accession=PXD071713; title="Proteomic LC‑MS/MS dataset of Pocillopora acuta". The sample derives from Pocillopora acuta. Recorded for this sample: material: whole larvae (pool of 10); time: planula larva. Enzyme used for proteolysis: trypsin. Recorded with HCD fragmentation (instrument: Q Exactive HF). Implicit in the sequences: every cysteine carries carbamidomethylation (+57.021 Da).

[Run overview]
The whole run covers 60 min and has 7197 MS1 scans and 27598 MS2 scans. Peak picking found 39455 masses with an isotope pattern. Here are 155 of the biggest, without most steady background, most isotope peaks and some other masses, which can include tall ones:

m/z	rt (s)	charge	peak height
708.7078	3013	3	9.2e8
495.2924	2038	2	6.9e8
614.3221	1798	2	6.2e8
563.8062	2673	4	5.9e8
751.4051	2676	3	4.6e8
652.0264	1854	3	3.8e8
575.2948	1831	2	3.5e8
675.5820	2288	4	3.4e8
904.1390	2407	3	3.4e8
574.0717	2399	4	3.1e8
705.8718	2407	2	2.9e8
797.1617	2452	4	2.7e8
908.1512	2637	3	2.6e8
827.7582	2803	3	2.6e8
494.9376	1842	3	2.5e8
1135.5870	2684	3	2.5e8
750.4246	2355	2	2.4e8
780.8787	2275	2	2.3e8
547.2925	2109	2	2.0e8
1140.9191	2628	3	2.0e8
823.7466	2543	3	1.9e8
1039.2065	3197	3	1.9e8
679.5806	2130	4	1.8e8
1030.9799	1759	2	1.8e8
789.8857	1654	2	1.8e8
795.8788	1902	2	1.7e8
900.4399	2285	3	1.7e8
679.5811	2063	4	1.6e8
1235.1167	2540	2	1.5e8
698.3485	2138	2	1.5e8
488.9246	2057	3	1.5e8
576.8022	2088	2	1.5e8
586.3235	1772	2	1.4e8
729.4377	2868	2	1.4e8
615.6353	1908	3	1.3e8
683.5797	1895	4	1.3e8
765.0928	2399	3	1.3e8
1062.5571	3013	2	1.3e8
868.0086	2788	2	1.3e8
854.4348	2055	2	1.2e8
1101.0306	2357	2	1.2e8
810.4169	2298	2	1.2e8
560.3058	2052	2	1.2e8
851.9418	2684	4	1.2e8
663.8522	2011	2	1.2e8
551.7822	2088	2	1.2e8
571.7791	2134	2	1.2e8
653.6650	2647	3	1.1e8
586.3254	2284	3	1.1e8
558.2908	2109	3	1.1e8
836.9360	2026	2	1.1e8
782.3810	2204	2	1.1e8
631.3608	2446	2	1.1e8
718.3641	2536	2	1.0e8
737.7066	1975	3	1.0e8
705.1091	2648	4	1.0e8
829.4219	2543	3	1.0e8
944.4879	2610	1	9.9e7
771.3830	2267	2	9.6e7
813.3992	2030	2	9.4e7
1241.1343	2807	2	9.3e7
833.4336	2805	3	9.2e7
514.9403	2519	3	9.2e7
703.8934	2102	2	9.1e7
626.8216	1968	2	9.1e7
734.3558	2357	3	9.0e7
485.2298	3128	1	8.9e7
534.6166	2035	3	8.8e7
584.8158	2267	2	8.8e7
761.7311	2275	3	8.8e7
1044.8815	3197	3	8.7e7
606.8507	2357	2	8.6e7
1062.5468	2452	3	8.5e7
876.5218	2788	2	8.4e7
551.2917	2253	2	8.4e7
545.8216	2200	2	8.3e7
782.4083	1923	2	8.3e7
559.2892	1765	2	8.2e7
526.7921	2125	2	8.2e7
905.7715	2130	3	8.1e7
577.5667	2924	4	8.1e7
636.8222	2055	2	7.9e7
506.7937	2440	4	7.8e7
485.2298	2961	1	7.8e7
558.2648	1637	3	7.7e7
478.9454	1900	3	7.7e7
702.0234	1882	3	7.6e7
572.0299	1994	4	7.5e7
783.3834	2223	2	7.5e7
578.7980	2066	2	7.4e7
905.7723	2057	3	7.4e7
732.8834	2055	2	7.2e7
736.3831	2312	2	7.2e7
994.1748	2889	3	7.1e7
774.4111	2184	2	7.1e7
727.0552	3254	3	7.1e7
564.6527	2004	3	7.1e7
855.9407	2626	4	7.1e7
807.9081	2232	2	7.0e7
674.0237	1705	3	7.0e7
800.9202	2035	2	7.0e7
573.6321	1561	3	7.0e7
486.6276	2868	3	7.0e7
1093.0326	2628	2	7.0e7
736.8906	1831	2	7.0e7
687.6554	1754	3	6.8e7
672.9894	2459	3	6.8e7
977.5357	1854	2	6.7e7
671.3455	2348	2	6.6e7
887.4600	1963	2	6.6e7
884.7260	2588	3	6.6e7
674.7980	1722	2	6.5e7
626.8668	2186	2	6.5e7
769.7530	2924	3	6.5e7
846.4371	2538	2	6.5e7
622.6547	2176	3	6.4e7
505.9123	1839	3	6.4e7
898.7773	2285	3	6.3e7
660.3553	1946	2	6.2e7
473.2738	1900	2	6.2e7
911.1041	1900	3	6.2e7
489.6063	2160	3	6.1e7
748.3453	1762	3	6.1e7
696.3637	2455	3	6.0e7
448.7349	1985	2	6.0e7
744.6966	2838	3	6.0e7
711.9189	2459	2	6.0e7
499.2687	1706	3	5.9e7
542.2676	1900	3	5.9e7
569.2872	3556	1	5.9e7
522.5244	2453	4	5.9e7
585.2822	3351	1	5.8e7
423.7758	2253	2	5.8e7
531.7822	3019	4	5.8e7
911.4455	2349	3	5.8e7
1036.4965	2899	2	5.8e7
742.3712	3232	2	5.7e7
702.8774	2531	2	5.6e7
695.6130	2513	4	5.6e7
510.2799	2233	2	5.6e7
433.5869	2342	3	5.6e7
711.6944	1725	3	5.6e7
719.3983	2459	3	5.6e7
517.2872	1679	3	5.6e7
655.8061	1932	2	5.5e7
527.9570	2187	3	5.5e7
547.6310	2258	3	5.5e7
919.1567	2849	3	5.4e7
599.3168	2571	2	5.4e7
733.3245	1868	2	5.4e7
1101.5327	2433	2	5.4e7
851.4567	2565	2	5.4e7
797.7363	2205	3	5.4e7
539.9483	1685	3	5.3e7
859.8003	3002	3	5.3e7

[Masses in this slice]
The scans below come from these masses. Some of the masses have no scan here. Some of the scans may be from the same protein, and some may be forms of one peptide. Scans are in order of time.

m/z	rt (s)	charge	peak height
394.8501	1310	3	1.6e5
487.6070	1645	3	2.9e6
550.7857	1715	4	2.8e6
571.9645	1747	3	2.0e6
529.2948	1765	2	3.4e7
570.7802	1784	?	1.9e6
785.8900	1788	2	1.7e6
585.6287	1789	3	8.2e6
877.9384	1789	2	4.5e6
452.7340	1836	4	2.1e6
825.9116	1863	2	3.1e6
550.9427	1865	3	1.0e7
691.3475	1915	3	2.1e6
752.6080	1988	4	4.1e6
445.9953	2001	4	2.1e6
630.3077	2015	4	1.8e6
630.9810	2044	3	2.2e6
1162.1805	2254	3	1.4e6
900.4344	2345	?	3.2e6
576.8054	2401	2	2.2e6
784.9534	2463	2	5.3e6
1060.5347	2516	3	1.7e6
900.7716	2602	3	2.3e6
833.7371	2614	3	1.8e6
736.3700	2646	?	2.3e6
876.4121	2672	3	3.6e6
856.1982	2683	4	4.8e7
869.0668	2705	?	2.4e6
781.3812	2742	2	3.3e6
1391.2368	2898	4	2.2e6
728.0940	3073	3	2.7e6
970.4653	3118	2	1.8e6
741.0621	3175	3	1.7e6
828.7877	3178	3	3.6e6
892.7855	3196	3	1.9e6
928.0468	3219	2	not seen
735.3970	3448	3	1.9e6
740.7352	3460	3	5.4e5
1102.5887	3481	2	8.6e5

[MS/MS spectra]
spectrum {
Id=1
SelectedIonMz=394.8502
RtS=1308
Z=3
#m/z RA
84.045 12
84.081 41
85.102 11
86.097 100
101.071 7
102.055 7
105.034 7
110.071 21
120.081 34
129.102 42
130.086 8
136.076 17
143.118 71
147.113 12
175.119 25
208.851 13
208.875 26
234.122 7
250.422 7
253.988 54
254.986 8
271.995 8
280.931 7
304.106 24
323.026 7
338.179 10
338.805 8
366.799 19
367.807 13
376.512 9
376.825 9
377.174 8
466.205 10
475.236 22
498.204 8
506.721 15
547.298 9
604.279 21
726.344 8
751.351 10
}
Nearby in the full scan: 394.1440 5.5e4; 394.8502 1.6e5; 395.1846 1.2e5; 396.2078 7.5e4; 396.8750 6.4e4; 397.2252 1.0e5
Fragment annotation: 175.119 (y1+), 338.179 (y2+), 475.236 (y3+), 604.279 (y4+), 751.351 (y5+), 506.721 (y7++), 498.204 (y7-NH3++), 143.118 (a2+), 84.045 (imm(E-H2O)), 86.097 (imm(L/I)), 102.055 (imm(E)), 110.071 (imm(H)), 120.081 (imm(F)), 136.076 (imm(Y))
Best candidate: GLM(ox)NFEHYR
Assignment confidence: 0.99

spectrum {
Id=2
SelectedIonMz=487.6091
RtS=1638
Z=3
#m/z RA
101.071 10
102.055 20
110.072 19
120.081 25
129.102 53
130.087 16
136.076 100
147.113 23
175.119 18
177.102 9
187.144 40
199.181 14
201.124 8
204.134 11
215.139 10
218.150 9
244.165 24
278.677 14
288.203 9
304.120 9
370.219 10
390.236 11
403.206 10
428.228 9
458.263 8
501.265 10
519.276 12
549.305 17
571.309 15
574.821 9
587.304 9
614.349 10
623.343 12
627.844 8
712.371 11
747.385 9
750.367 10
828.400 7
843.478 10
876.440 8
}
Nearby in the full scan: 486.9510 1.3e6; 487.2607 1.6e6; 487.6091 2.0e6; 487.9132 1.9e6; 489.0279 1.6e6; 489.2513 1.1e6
Fragment annotation: 147.113 (y1+), 843.478 (y7+), 574.821 (y10++), 623.343 (y11++), 215.139 (b2+), 129.102 (y1-H2O+), 130.087 (y1-NH3+), 187.144 (a2+), 403.206 (internal PPAH), 101.071 (imm(Q)), 110.072 (imm(H))
Best candidate: TLPPAHPLNQMLK with an M+1 precursor
Assignment confidence: 0.90
Probable co-eluting peptide: KSEIEYYAM(ox)LAK, 3+, precursor 487.91. Ions: 218.150 (y2+), 458.263 (b4+), 549.305 (y5+), 587.304 (b5+), 712.371 (y6+), 750.367 (b6+)

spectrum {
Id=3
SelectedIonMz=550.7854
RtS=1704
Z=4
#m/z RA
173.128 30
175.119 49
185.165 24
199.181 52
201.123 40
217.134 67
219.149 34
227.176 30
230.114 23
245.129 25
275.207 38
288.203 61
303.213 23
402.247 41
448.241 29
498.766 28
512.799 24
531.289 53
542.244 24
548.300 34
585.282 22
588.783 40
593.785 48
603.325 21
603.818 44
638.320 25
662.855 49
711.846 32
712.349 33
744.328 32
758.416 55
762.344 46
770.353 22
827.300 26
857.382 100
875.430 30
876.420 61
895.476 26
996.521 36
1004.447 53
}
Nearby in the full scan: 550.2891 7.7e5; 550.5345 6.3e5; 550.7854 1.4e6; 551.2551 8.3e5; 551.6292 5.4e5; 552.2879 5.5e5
Fragment annotation: 175.119 (y1+), 402.247 (y4+), 531.289 (y5+), 758.416 (y7+), 895.476 (y8+), 448.241 (y8++), 996.521 (y9+), 498.766 (y9++), 548.300 (y10++), 662.855 (y12++), 762.344 (b7+), 875.430 (b8+), 603.325 (y11-H2O++), 603.818 (y11-NH3++), 744.328 (b7-H2O+), 712.349 (b13-H2O++), 173.128 (internal SL-CO), 201.123 (internal SL), 230.114 (internal TQ)
Best candidate: KAVCDTSLTQVTHNIEAVGR with an M+1 precursor
Assignment confidence: 0.90

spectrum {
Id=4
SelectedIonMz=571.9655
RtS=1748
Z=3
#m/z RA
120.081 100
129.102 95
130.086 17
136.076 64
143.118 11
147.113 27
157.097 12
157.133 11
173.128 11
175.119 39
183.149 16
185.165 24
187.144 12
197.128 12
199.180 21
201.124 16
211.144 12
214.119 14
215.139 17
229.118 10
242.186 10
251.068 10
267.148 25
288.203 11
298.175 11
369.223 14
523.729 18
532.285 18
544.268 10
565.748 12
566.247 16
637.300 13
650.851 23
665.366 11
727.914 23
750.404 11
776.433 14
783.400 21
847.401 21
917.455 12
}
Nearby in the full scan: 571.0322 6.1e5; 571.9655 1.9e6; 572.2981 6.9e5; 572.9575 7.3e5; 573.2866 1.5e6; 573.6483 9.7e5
Fragment annotation: 147.113 (y1+), 544.268 (y4+), 523.729 (y8++), 242.186 (b2+), 129.102 (y1-H2O+), 130.086 (y1-NH3+), 201.124 (y2-NH3+), 136.076 (imm(Y))
Best candidate: IKLVDVPEM(ox)EYYAK
Assignment confidence: 0.90

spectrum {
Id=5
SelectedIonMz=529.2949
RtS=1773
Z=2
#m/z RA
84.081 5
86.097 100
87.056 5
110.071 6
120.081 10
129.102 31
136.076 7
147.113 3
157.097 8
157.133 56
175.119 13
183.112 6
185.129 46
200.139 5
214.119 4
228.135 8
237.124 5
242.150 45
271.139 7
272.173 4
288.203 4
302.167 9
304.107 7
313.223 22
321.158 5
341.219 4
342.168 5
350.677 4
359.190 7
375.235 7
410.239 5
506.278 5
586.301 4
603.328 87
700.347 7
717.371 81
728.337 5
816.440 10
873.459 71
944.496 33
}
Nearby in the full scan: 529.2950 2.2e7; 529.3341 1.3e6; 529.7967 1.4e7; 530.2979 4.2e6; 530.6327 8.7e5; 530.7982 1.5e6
Fragment annotation: 175.119 (y1+), 288.203 (y2+), 375.235 (y3+), 506.278 (y4+), 603.328 (y5+), 302.167 (y5++), 717.371 (y6+), 359.190 (y6++), 816.440 (y7+), 873.459 (y8+), 944.496 (y9+), 185.129 (b2+), 242.150 (b3+), 341.219 (b4+), 586.301 (y5-NH3+), 700.347 (y6-NH3+), 350.677 (y6-NH3++), 157.133 (a2+), 313.223 (a4+), 129.102 (internal GV-CO), 157.097 (internal GV), 214.119 (internal VN), 228.135 (internal AGV), 271.139 (internal GVN), 86.097 (imm(L/I)), 87.056 (imm(N))
Best candidate: LAGVNPMSLR
Assignment confidence: 0.99

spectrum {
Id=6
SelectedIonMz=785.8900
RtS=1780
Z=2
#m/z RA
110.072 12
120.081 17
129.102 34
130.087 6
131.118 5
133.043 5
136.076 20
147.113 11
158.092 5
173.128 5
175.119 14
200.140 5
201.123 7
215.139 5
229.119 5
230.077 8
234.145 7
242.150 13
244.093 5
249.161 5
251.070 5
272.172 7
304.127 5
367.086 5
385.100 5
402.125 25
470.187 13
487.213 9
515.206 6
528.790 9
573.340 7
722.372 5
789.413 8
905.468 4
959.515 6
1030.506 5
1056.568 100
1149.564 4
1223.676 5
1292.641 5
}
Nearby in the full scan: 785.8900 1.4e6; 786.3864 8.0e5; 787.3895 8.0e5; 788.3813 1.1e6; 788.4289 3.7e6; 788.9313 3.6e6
Fragment annotation: 175.119 (y1+), 272.172 (y2+), 573.340 (y5+), 789.413 (y7+), 959.515 (y9+), 1056.568 (y10+), 528.790 (y10++), 402.125 (b4+), 515.206 (b5+), 158.092 (y1-NH3+), 385.100 (b4-NH3+), 487.213 (a5+), 173.128 (internal TV-CO), 201.123 (internal TV), 215.139 (internal LT), 229.119 (internal DI), 230.077 (internal DN)
Best candidate: GDNDIPGLTDTTVPR
Assignment confidence: 0.99

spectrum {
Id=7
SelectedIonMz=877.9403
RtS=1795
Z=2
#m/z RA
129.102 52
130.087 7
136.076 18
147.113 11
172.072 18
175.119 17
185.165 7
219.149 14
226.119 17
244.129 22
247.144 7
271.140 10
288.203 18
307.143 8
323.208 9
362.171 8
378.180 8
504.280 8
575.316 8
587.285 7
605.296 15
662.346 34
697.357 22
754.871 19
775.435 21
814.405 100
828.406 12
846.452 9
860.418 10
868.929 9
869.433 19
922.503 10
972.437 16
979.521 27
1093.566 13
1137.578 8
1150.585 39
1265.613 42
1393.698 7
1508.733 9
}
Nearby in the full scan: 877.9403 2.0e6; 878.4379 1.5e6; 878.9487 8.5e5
Fragment annotation: 175.119 (y1+), 288.203 (y2+), 504.280 (y4+), 575.316 (y5+), 662.346 (y6+), 775.435 (y7+), 922.503 (y8+), 979.521 (y9+), 1093.566 (y10+), 1150.585 (y11+), 1265.613 (y12+), 1393.698 (y13+), 697.357 (y13++), 1508.733 (y14+), 754.871 (y14++), 828.406 (y15++), 247.144 (b2+), 362.171 (b3+), 605.296 (b5+), 587.285 (b5-H2O+), 219.149 (a2+), 868.929 (precursor-H2O++), 869.433 (precursor-NH3++), 172.072 (internal GN), 244.129 (internal DK)
Best candidate: VFDKDGNGFISASELR
Assignment confidence: 0.99

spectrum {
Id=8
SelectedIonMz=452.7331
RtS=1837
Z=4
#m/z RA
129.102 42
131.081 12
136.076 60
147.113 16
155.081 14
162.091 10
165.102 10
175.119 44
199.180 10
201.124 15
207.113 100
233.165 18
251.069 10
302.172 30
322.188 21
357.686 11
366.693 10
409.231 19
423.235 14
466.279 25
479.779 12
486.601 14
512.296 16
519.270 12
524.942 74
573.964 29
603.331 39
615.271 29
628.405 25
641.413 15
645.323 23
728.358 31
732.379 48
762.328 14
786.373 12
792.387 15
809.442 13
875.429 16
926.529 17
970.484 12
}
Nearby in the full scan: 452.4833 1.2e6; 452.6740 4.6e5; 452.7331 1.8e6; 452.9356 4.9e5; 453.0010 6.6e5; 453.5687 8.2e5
Fragment annotation: 175.119 (y1+), 466.279 (y3+), 603.331 (y4+), 302.172 (y4++), 732.379 (y5+), 366.693 (y5++), 423.235 (y6++), 479.779 (y7++), 486.601 (y11+++), 524.942 (y12+++), 573.964 (y13+++), 357.686 (y5-H2O++), 207.113 (a2+), 136.076 (imm(Y))
Best candidate: SFDRVEDLIEHYKR with an M+1 precursor
Assignment confidence: 0.99

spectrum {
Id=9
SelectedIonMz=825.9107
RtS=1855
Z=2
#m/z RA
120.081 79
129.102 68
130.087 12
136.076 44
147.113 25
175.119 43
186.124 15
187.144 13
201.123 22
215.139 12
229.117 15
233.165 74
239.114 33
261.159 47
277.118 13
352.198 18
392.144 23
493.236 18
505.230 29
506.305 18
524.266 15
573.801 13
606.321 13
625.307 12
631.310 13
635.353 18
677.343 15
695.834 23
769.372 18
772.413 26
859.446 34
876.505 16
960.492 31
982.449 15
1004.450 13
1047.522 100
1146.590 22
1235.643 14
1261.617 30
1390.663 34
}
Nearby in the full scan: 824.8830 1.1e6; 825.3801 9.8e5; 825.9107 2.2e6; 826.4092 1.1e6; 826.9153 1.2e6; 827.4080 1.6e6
Fragment annotation: 175.119 (y1+), 506.305 (y4+), 635.353 (y5+), 772.413 (y6+), 859.446 (y7+), 960.492 (y8+), 1047.522 (y9+), 524.266 (y9++), 1146.590 (y10+), 573.801 (y10++), 1261.617 (y11+), 631.310 (y11++), 1390.663 (y12+), 695.834 (y12++), 769.372 (y13++), 261.159 (b2+), 505.230 (b4+), 233.165 (a2+), 277.118 (internal FE), 392.144 (internal FED), 120.081 (imm(F))
Best candidate: LFEDVSTSHEAFLR
Assignment confidence: 0.99

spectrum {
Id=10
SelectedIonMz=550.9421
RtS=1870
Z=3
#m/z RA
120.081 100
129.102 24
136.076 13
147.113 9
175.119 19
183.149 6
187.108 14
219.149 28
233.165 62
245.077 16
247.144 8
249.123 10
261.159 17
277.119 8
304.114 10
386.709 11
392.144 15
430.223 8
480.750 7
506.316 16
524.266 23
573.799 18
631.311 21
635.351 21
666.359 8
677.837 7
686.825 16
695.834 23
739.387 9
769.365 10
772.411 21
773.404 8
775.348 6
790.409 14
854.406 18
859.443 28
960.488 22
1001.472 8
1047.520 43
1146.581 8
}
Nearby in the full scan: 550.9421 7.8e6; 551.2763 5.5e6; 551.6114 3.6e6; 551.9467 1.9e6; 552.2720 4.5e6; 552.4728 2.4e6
The same neutral mass as scan 9, in a different charge state and at about the same time. Shared peaks include that scan's y8+, y9+, y9++, y10+, y10++, y11++, y12++ and y13++.
Fragment annotation: 175.119 (y1+), 635.351 (y5+), 772.411 (y6+), 386.709 (y6++), 859.443 (y7+), 430.223 (y7++), 960.488 (y8+), 480.750 (y8++), 1047.520 (y9+), 524.266 (y9++), 1146.581 (y10+), 573.799 (y10++), 631.311 (y11++), 695.834 (y12++), 769.365 (y13++), 261.159 (b2+), 686.825 (y12-H2O++), 233.165 (a2+), 187.108 (internal VS), 245.077 (internal ED), 249.123 (internal FE-CO), 277.119 (internal FE), 392.144 (internal FED), 120.081 (imm(F))
Best candidate: LFEDVSTSHEAFLR
Assignment confidence: 0.99

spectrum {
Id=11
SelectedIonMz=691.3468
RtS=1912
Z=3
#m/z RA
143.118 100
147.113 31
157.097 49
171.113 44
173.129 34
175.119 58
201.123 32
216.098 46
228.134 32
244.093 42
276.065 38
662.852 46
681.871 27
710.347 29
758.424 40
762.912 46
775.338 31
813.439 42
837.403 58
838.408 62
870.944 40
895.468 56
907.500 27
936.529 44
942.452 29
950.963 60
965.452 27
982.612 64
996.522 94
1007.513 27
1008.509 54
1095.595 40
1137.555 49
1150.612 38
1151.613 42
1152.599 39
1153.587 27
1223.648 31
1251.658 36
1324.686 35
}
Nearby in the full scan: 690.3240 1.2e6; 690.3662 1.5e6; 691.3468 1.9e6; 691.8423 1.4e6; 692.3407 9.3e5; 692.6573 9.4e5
Fragment annotation: 175.119 (y1+), 758.424 (y7+), 895.468 (y8+), 996.522 (y9+), 1095.595 (y10+), 1223.648 (y11+), 1324.686 (y12+), 662.852 (y12++), 762.912 (y14++), 813.439 (y15++), 870.944 (y16++), 950.963 (y17++), 171.113 (b2+), 942.452 (y17-NH3++), 143.118 (a2+), 157.097 (internal VG), 173.129 (internal SL-CO), 201.123 (internal SL), 228.134 (internal QV), 276.065 (internal CD)
Best candidate: AVCDTSLTQVTHNIEAVGR with an M+1 precursor
Assignment confidence: 0.99

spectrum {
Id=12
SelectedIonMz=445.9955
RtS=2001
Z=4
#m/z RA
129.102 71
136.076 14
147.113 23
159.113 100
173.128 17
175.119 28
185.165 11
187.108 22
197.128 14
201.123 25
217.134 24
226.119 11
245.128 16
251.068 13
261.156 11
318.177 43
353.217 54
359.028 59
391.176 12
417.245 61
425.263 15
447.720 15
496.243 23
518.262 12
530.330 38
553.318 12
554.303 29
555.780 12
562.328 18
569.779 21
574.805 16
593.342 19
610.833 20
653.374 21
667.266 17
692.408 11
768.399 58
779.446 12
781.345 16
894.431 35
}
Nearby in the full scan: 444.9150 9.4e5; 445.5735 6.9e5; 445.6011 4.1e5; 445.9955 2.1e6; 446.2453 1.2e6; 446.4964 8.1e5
Fragment annotation: 147.113 (y1+), 261.156 (y2+), 318.177 (y3+), 417.245 (y4+), 530.330 (y5+), 781.345 (b7+), 391.176 (b7++), 894.431 (b8+), 447.720 (b8++), 496.243 (b9++), 569.779 (b10++), 129.102 (y1-H2O+), 768.399 (y14-H2O++)
Best candidate: VKGDDEHIPFLLVGNK
Assignment confidence: 0.99

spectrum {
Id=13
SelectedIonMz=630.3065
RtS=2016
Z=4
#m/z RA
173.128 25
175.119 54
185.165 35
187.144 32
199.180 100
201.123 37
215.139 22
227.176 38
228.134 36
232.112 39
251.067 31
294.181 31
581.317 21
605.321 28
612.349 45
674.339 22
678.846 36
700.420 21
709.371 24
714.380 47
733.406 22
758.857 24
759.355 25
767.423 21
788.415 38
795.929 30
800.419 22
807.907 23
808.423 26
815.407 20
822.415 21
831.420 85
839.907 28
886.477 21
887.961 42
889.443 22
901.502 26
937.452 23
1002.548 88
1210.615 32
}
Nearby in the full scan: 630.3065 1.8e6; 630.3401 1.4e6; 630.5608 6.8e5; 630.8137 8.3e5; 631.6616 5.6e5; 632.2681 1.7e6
Fragment annotation: 175.119 (y1+), 800.419 (y6+), 678.846 (y11++), 758.857 (y12++), 815.407 (y13++), 937.452 (y15++), 227.176 (b2+), 889.443 (b8+), 1210.615 (y10-H2O+), 199.180 (a2+), 759.355 (y12++ isotope)
Best candidate: LLM(ox)ATVDELCQDANKFNNHLR
Assignment confidence: 0.90

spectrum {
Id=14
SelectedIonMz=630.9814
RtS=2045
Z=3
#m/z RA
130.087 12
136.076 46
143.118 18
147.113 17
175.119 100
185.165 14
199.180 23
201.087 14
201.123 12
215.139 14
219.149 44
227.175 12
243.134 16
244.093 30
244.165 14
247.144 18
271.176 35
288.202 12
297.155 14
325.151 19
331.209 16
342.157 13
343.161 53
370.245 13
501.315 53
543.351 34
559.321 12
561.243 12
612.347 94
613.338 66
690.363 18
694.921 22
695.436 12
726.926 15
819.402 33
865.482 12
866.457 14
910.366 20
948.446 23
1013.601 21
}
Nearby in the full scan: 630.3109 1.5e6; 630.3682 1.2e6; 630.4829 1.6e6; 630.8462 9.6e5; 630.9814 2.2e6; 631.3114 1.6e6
Fragment annotation: 147.113 (y1+), 247.144 (y4++), 227.175 (b2+), 130.087 (y1-NH3+), 199.180 (a2+), 136.076 (imm(Y))
Best candidate: ILYFESEKDMAAFAQK
Assignment confidence: 0.25

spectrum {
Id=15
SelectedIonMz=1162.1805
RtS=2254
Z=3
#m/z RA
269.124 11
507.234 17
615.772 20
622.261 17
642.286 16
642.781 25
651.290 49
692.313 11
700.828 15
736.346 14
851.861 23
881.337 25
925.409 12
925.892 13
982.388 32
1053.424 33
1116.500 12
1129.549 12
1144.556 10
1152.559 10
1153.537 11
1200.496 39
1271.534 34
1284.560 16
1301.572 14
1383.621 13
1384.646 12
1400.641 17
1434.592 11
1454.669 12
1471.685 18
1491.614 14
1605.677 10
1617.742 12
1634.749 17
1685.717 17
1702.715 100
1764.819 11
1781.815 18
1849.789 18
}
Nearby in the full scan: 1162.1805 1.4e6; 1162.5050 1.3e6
Fragment annotation: 507.234 (y4+), 622.261 (y5+), 881.337 (y8+), 982.388 (y9+), 1053.424 (y10+), 1200.496 (y11+), 1271.534 (y12+), 1434.592 (y13+), 1491.614 (y14+), 1605.677 (y15+), 1702.715 (y16+), 851.861 (y16++), 1849.789 (y17+), 1116.500 (b10+), 615.772 (b11++), 1301.572 (b12+), 651.290 (b12++), 1400.641 (b13+), 700.828 (b13++), 1471.685 (b14+), 736.346 (b14++), 1634.749 (b15+), 1781.815 (b16+), 1284.560 (b12-NH3+), 642.286 (b12-H2O++), 642.781 (b12-NH3++), 1383.621 (b13-NH3+), 692.313 (b13-NH3++), 1454.669 (b14-NH3+), 269.124 (internal PNG)
Best candidate: QTFTGHESDINAVAYFPNGYAFATGSDDATCR with an M+1 precursor
Assignment confidence: 0.99

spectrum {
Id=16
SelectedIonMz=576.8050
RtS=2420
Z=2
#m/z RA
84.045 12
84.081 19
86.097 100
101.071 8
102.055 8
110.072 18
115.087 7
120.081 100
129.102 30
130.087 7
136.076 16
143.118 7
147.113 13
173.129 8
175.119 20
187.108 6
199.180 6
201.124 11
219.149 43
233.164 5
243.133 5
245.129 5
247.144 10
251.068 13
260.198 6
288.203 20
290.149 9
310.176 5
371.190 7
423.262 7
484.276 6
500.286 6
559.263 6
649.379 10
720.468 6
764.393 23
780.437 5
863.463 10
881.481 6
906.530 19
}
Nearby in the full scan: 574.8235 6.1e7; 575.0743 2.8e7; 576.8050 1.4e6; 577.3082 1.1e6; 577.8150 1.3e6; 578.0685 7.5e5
Fragment annotation: 175.119 (y1+), 288.203 (y2+), 764.393 (y6+), 863.463 (y7+), 290.149 (b3+), 115.087 (a2+), 219.149 (internal FV-CO), 247.144 (internal FV), 86.097 (imm(L/I)), 120.081 (imm(F))
Best candidate: AAFVDFVDIR
Assignment confidence: 0.99

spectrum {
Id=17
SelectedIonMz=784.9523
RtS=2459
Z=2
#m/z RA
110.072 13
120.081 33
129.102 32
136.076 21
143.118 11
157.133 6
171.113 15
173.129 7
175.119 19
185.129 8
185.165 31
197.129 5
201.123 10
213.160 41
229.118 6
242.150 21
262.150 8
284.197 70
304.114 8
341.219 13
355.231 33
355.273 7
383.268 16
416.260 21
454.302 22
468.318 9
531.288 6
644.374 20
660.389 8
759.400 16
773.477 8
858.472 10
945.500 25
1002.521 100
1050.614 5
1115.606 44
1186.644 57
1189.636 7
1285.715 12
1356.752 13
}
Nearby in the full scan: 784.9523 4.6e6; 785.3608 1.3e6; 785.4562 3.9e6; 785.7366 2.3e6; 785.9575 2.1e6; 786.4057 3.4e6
Fragment annotation: 175.119 (y1+), 416.260 (y3+), 531.288 (y4+), 644.374 (y5+), 759.400 (y6+), 858.472 (y7+), 945.500 (y8+), 1002.521 (y9+), 1115.606 (y10+), 1186.644 (y11+), 1285.715 (y12+), 1356.752 (y13+), 213.160 (b2+), 284.197 (b3+), 383.268 (b4+), 454.302 (b5+), 185.165 (a2+), 355.273 (a4+), 143.118 (internal AV-CO), 157.133 (internal IA-CO), 171.113 (internal AV), 185.129 (internal IA), 201.123 (internal DL-CO), 229.118 (internal DL), 242.150 (internal QL), 341.219 (internal VAIG), 355.231 (internal IAVA)
Best candidate: VIAVAIGSVDLDQLR
Assignment confidence: 0.99

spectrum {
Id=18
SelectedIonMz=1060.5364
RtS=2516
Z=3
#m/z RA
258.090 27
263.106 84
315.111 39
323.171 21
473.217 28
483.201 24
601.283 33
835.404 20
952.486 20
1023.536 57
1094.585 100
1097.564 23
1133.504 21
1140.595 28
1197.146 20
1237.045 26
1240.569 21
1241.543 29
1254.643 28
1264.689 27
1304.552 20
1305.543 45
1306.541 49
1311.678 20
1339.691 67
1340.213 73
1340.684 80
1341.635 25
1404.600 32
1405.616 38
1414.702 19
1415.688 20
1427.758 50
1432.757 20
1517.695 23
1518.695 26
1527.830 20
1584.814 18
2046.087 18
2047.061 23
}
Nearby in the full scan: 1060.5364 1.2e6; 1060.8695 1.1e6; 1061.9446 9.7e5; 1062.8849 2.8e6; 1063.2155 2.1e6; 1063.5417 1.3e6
Fragment annotation: 1094.585 (y10+), 1264.689 (y12+), 1427.758 (y13+), 2046.087 (y19+), 1023.536 (y19++), 1140.595 (y21++), 1197.146 (y22++), 1254.643 (y23++), 1339.691 (y25++), 1432.757 (y27++), 315.111 (b3+), 483.201 (b5-H2O+), 1415.688 (b27-H2O++)
Best candidate: GPCSVGLDISFPGVEHVYGIPEHADTLALK with an M+1 precursor
Assignment confidence: 0.90

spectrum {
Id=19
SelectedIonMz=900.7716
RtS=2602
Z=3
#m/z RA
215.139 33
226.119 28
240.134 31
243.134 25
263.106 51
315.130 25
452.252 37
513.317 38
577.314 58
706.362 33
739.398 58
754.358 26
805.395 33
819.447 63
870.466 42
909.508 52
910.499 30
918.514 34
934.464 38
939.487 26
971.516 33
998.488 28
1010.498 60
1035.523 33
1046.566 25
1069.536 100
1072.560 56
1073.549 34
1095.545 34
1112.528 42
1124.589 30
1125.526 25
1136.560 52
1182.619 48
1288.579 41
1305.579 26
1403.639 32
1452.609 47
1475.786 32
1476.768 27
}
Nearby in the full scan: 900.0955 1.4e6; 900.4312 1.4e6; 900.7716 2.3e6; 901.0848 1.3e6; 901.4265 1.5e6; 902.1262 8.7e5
Fragment annotation: 452.252 (y4+), 739.398 (y7+), 909.508 (y9+), 1069.536 (y10+), 1182.619 (y11+), 315.130 (b3+)
Best candidate: ADQELM(ox)VYAHDNIICGITSVAFSK with an M+2 precursor
Assignment confidence: 0.80
Other candidates: ADQELM(ox)VYAHDN(deam)IICGITSVAFSK with an M+1 precursor (prob. 0.10)
A deamidated peptide is hard to tell from a heavier isotope of the unmodified one.

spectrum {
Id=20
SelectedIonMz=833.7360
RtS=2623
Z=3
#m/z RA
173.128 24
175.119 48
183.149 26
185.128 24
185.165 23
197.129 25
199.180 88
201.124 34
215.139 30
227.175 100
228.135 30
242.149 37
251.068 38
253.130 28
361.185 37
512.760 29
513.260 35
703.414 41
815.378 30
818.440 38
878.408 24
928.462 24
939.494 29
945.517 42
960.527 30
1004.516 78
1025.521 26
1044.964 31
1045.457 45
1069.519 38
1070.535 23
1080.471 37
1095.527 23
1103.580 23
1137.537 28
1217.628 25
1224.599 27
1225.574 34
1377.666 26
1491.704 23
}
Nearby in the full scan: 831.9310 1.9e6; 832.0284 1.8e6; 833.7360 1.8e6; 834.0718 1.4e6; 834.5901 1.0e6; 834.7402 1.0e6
Fragment annotation: 175.119 (y1+), 361.185 (y3+), 703.414 (y6+), 818.440 (y7+), 1004.516 (y8+), 1103.580 (y9+), 1217.628 (y10+), 1377.666 (y11+), 1491.704 (y12+), 1044.964 (y17++), 1080.471 (y18++), 227.175 (b2+), 199.180 (a2+), 185.128 (internal LA), 197.129 (internal TL-H2O), 215.139 (internal TL), 242.149 (internal LAG), 1045.457 (y17++ isotope)
Best candidate: LLLAGYDDFNCNVWDTLKGER
Assignment confidence: 0.99

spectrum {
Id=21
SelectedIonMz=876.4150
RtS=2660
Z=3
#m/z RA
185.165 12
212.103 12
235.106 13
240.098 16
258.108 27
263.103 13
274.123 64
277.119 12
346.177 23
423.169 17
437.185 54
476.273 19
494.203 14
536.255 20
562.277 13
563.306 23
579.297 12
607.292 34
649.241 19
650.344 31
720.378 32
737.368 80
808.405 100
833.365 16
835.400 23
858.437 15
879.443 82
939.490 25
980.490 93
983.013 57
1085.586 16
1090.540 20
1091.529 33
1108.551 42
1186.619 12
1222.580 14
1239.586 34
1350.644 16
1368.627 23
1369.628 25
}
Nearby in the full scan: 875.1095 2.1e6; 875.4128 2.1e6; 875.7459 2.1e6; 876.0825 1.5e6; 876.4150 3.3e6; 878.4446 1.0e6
Fragment annotation: no ion series assigned
Best candidate: no peptide assigned

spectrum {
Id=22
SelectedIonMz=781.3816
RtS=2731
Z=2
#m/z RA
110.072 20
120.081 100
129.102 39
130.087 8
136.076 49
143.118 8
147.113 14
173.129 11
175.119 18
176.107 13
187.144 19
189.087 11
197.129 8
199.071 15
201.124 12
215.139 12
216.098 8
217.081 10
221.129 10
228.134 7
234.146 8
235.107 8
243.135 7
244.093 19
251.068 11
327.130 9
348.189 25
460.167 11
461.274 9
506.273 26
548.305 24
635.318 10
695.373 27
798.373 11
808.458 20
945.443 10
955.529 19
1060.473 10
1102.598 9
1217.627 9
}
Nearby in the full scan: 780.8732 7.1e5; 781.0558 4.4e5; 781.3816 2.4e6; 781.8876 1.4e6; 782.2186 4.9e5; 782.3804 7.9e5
Fragment annotation: 147.113 (y1+), 1102.598 (y9+), 1217.627 (y10+), 244.093 (b2+), 460.167 (b4+), 129.102 (y1-H2O+), 130.087 (y1-NH3+), 327.130 (b3-H2O+), 216.098 (a2+)
Best candidate: QDTDKSRINDNQK
Assignment confidence: 0.85

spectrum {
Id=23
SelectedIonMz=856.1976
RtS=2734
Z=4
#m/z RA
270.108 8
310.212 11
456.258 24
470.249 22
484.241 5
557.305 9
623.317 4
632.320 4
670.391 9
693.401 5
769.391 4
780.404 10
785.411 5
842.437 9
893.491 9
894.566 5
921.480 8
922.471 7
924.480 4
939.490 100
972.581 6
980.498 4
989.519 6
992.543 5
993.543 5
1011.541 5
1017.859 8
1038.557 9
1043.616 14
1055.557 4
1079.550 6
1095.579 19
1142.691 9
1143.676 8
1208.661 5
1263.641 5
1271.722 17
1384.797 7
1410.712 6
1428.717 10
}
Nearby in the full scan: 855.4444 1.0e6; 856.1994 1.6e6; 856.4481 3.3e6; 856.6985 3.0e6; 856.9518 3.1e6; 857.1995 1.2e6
Fragment annotation: no ion series assigned
Best candidate: unidentified

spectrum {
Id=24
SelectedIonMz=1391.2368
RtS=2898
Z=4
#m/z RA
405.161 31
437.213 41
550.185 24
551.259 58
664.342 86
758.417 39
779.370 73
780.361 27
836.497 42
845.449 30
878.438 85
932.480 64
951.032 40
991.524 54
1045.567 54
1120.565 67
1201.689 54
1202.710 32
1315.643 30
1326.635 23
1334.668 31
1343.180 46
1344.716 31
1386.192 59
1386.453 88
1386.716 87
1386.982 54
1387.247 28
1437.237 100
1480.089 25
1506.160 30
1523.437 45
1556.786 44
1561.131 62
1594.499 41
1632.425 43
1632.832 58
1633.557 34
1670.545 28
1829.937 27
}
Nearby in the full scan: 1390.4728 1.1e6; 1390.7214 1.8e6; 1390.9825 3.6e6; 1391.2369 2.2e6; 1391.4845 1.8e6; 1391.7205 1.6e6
Fragment annotation: no ion series assigned
Best candidate: unknown

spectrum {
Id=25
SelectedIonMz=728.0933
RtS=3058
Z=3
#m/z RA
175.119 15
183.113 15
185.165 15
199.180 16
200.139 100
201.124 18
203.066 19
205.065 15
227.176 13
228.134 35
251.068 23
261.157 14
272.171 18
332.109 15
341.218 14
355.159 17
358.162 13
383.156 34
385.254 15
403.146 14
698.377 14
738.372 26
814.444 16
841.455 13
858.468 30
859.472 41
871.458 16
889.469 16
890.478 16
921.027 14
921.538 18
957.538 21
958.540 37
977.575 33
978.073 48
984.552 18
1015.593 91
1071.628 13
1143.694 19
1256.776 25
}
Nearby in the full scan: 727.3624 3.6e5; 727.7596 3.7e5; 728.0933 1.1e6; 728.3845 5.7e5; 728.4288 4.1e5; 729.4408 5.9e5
Fragment annotation: 175.119 (y1+), 272.171 (y2+), 1015.593 (y9+), 1143.694 (y10+), 1256.776 (y11+), 921.027 (y16++), 977.575 (y17++), 228.134 (b2+), 341.218 (b3+), 698.377 (b6+), 200.139 (a2+), 358.162 (internal LED), 978.073 (y17++ isotope)
Best candidate: NILEDLQVLKPTIFVSVPR with an M+1 precursor
Assignment confidence: 0.90

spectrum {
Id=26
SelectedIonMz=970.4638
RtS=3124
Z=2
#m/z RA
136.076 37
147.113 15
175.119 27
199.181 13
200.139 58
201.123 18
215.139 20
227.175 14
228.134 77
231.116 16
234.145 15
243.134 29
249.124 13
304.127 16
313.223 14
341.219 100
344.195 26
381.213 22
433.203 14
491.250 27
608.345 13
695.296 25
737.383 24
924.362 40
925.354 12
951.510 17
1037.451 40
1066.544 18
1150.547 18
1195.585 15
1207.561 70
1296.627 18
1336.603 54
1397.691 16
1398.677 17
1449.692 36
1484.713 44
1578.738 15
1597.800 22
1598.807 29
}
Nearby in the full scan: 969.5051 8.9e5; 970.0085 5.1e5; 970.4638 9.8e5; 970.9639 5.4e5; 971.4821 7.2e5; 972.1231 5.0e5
Fragment annotation: 175.119 (y1+), 433.203 (y3+), 695.296 (y5+), 924.362 (y7+), 1037.451 (y8+), 1150.547 (y9+), 1207.561 (y10+), 1336.603 (y11+), 1449.692 (y12+), 1578.738 (y13+), 249.124 (b2+), 491.250 (b4+), 231.116 (b2-H2O+), 344.195 (b3-H2O+)
Best candidate: FTLEIEGLINDFDEER
Assignment confidence: 0.99
Probable co-eluting peptide: NLLLSTTEDTIEQVFSK, 2+, precursor 969.50. Ions: 147.113 (y1+), 228.134 (b2+), 234.145 (y2+), 341.219 (b3+), 381.213 (y3+), 608.345 (y5+), 737.383 (y6+), 951.510 (y8+), 1066.544 (y9+), 1195.585 (y10+), 1296.627 (y11+), 1484.713 (y13+), 1597.800 (y14+)

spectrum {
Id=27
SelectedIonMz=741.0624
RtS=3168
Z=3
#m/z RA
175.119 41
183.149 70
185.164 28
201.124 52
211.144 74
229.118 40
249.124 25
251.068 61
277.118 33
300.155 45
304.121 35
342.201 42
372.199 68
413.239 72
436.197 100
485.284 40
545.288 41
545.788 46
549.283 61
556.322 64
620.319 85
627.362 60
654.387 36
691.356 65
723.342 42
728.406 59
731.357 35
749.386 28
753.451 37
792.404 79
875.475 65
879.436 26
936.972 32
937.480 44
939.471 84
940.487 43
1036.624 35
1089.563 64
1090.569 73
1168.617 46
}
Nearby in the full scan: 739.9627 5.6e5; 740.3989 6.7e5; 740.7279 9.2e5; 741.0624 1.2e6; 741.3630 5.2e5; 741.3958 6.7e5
Fragment annotation: 175.119 (y1+), 436.197 (y4+), 549.283 (y5+), 620.319 (y6+), 691.356 (y7+), 792.404 (y8+), 939.471 (y9+), 229.118 (b2+), 342.201 (b3+), 413.239 (b4+), 654.387 (b6+), 753.451 (b7+), 1168.617 (b11+), 372.199 (y4-CH4SO+), 485.284 (y5-CH4SO+), 556.322 (y6-CH4SO+), 627.362 (y7-CH4SO+), 728.406 (y8-CH4SO+), 875.475 (y9-CH4SO+), 201.124 (a2+), 249.124 (internal FT), 300.155 (internal DLA)
Best candidate: IDLALQVASQELFTAAIGGM(ox)R with an M+1 precursor
Assignment confidence: 0.99

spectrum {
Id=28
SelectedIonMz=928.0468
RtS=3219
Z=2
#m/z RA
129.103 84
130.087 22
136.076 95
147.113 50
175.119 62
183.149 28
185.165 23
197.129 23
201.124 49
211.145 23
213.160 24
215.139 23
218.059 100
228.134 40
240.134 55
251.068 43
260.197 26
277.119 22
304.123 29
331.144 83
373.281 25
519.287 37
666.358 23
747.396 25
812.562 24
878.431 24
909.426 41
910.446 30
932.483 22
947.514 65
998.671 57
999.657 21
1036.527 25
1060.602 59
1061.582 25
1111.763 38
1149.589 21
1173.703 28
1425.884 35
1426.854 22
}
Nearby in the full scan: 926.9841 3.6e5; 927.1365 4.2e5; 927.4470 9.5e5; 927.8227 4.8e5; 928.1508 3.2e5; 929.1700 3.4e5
Fragment annotation: 147.113 (y1+), 260.197 (y2+), 373.281 (y3+), 812.562 (y7+), 998.671 (y9+), 218.059 (b2+), 331.144 (b3+), 129.103 (y1-H2O+), 130.087 (y1-NH3+)
Best candidate: GCIVDAQLSVLNLVIIK
Assignment confidence: 0.90

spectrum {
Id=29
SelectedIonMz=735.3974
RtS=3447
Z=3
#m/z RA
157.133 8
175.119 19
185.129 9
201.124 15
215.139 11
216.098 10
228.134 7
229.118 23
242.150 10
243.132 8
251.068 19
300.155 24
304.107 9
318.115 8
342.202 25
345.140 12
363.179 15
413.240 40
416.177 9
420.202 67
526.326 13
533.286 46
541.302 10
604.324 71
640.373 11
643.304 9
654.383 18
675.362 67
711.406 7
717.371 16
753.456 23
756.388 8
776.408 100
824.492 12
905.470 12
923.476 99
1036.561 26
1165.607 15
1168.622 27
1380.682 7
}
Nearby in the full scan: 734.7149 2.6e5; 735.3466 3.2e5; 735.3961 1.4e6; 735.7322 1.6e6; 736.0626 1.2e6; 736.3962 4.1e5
Fragment annotation: 175.119 (y1+), 363.179 (y3+), 420.202 (y4+), 533.286 (y5+), 604.324 (y6+), 675.362 (y7+), 776.408 (y8+), 923.476 (y9+), 1036.561 (y10+), 1165.607 (y11+), 1380.682 (y13+), 229.118 (b2+), 342.202 (b3+), 413.240 (b4+), 526.326 (b5+), 654.383 (b6+), 753.456 (b7+), 824.492 (b8+), 1168.622 (b11+), 905.470 (y9-H2O+), 717.371 (y14-H2O++), 201.124 (a2+), 157.133 (internal LA-CO), 185.129 (internal LA), 215.139 (internal EL-CO), 216.098 (internal SQ), 228.134 (internal QV), 242.150 (internal LQ), 243.132 (internal EL), 300.155 (internal DLA), 345.140 (internal SQE), 416.177 (internal ASQE)
Best candidate: IDLALQVASQELFTAAIGGMR
Assignment confidence: 0.99

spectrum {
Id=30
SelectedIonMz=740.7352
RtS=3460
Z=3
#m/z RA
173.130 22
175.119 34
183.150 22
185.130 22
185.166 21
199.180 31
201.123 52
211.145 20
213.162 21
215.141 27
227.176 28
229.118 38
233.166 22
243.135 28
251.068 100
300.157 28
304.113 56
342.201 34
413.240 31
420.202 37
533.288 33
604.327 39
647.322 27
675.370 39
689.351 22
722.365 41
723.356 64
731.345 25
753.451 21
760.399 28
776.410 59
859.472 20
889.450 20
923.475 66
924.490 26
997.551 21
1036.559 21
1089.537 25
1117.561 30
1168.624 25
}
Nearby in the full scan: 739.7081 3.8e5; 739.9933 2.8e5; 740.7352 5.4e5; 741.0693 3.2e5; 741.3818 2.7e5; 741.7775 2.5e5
Against scan 29, this peptide measures about 16.01 Da heavier. Recurring here: scan 29's b2+, b3+, b4+, b7+, b11+ and y1+.
Fragment annotation: 175.119 (y1+), 229.118 (b2+), 342.201 (b3+), 413.240 (b4+), 753.451 (b7+), 1168.624 (b11+), 201.123 (a2+)
Best candidate: IDLALQVASQELFTAAIGGM(ox)R
Assignment confidence: 0.55

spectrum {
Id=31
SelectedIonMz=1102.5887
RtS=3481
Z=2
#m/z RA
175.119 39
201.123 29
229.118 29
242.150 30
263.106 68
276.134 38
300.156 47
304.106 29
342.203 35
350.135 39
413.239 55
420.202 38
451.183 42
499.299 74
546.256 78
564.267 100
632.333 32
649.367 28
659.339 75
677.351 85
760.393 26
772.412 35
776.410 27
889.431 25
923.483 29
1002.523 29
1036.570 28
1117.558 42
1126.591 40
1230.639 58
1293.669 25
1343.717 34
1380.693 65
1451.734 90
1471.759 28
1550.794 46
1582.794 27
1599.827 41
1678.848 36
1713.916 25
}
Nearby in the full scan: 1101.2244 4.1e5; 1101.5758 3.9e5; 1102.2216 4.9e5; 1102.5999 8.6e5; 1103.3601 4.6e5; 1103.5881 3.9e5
The same neutral mass as scan 29, at another charge. The peaks in common include that scan's b3+, b4+, y1+, y4+, y8+, y9+, y10+ and y13+.
Fragment annotation: 175.119 (y1+), 420.202 (y4+), 776.410 (y8+), 923.483 (y9+), 1036.570 (y10+), 1293.669 (y12+), 1380.693 (y13+), 1451.734 (y14+), 1550.794 (y15+), 1678.848 (y16+), 229.118 (b2+), 342.203 (b3+), 413.239 (b4+), 201.123 (a2+), 242.150 (internal AIG), 300.156 (internal DLA)
Best candidate: IDLALQVASQELFTAAIGGMR
Assignment confidence: 0.99

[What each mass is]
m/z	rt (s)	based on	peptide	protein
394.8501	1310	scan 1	GLM(ox)NFEHYR	Glucosidase II subunit alpha (A0A3M6TBU7)
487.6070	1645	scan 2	TLPPAHPLNQMLK with an M+1 precursor	-
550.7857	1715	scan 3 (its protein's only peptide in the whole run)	KAVCDTSLTQVTHNIEAVGR with an M+1 precursor	Uncharacterized protein (A0A3M6UHC3) (rests on one peptide)
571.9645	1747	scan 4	IKLVDVPEM(ox)EYYAK	Long-chain-fatty-acid--CoA ligase (A0AAU9X9H5)
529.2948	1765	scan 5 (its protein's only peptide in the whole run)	LAGVNPMSLR	Lipoxygenase domain-containing protein (A0A3M6UAI4) (rests on one peptide)
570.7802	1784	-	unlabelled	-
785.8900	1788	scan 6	GDNDIPGLTDTTVPR	40S ribosomal protein S6 (A0A3M6TVB7)
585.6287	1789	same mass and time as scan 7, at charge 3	VFDKDGNGFISASELR	a variant or close relative of EF-hand domain-containing protein (A0AAU9X3D0)
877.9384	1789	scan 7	VFDKDGNGFISASELR	a variant or close relative of EF-hand domain-containing protein (A0AAU9X3D0)
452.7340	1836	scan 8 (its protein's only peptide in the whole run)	SFDRVEDLIEHYKR with an M+1 precursor	Cytoplasmic protein NCK2 (A0A3M6UQ19) (rests on one peptide)
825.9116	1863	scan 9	LFEDVSTSHEAFLR	Long-chain-fatty-acid--CoA ligase (A0AAU9X9H5)
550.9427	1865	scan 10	LFEDVSTSHEAFLR	Long-chain-fatty-acid--CoA ligase (A0AAU9X9H5)
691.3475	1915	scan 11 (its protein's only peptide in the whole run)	AVCDTSLTQVTHNIEAVGR with an M+1 precursor	Uncharacterized protein (A0A3M6UHC3) (rests on one peptide)
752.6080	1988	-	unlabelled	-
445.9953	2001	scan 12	VKGDDEHIPFLLVGNK	small monomeric GTPase (A0A3M6TLP2)
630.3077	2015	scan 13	LLM(ox)ATVDELCQDANKFNNHLR	Eukaryotic translation initiation factor 3 subunit H (A0AAU9WBP6)
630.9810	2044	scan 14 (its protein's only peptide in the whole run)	ILYFESEKDMAAFAQK (only a guess)	26S proteasome non-ATPase regulatory subunit 8 (A0A3M6U8M4), if the peptide is right (rests on one peptide)
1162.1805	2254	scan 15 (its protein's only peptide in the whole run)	QTFTGHESDINAVAYFPNGYAFATGSDDATCR with an M+1 precursor	Uncharacterized protein (A0A3M6UHC3) (rests on one peptide)
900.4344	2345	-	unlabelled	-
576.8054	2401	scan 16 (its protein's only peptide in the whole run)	AAFVDFVDIR	Msx2-interacting protein (A0A3M6UHC0) (rests on one peptide)
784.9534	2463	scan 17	VIAVAIGSVDLDQLR	Uncharacterized protein (A0AAU9WNF8)
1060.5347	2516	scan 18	GPCSVGLDISFPGVEHVYGIPEHADTLALK with an M+1 precursor	Glucosidase II subunit alpha (A0A3M6TBU7)
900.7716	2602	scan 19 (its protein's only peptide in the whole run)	ADQELM(ox)VYAHDNIICGITSVAFSK with an M+2 precursor (uncertain)	Uncharacterized protein (A0A3M6UHC3) (rests on one peptide)
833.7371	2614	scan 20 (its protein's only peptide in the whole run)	LLLAGYDDFNCNVWDTLKGER	Uncharacterized protein (A0A3M6UHC3) (rests on one peptide)
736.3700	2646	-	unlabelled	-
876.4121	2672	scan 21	unlabelled	-
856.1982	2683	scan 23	unlabelled	-
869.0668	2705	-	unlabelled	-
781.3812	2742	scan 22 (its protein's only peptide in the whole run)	QDTDKSRINDNQK	Sulfotransferase domain-containing protein (A0AAU9VMK6) (rests on one peptide)
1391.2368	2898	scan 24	unlabelled	-
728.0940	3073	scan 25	NILEDLQVLKPTIFVSVPR with an M+1 precursor	Long-chain-fatty-acid--CoA ligase (A0AAU9X9H5)
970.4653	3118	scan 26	FTLEIEGLINDFDEER	SH3 domain-containing protein (A0A3M6URV7)
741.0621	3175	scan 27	IDLALQVASQELFTAAIGGM(ox)R with an M+1 precursor	Uncharacterized protein (A0AAU9WNF8)
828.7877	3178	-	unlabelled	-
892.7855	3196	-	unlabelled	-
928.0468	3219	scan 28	GCIVDAQLSVLNLVIIK	40S ribosomal protein S6 (A0A3M6TVB7)
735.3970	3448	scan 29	IDLALQVASQELFTAAIGGMR	Uncharacterized protein (A0AAU9WNF8)
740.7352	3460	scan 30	IDLALQVASQELFTAAIGGM(ox)R (uncertain)	Uncharacterized protein (A0AAU9WNF8), if the peptide is right
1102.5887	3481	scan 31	IDLALQVASQELFTAAIGGMR	Uncharacterized protein (A0AAU9WNF8)

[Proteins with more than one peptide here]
- Scans 1 and 18: 2 peptides of Glucosidase II subunit alpha (pdam_00017684, A0A3M6TBU7, Pocillopora damicornis). These scans cover residues 208-216 and 287-316 of its 961 residues.
- Scans 3, 11, 15, 19 and 20: 5 peptides of Uncharacterized protein (pdam_00014586, A0A3M6UHC3, Pocillopora damicornis). These scans cover residues 31-50, 219-250, 256-279 and 283-303 of its 339 residues.
- Scans 4, 9, 10 and 25: 3 peptides of Long-chain-fatty-acid--CoA ligase (PMEA_00019768, A0AAU9X9H5, Pocillopora meandrina). These scans cover residues 72-85, 339-357 and 479-492 of its 688 residues.
- Scans 6 and 28: 2 peptides of 40S ribosomal protein S6 (pdam_00000797, A0A3M6TVB7, Pocillopora damicornis). These scans cover residues 123-139 and 141-155 of its 270 residues.
- Scans 17, 27, 29 and 31: 2 peptides of Uncharacterized protein (PMEA_00008451, A0AAU9WNF8, Pocillopora meandrina). These scans cover residues 1031-1051 and 1092-1106 of its 1962 residues. Scan 30 may belong here too.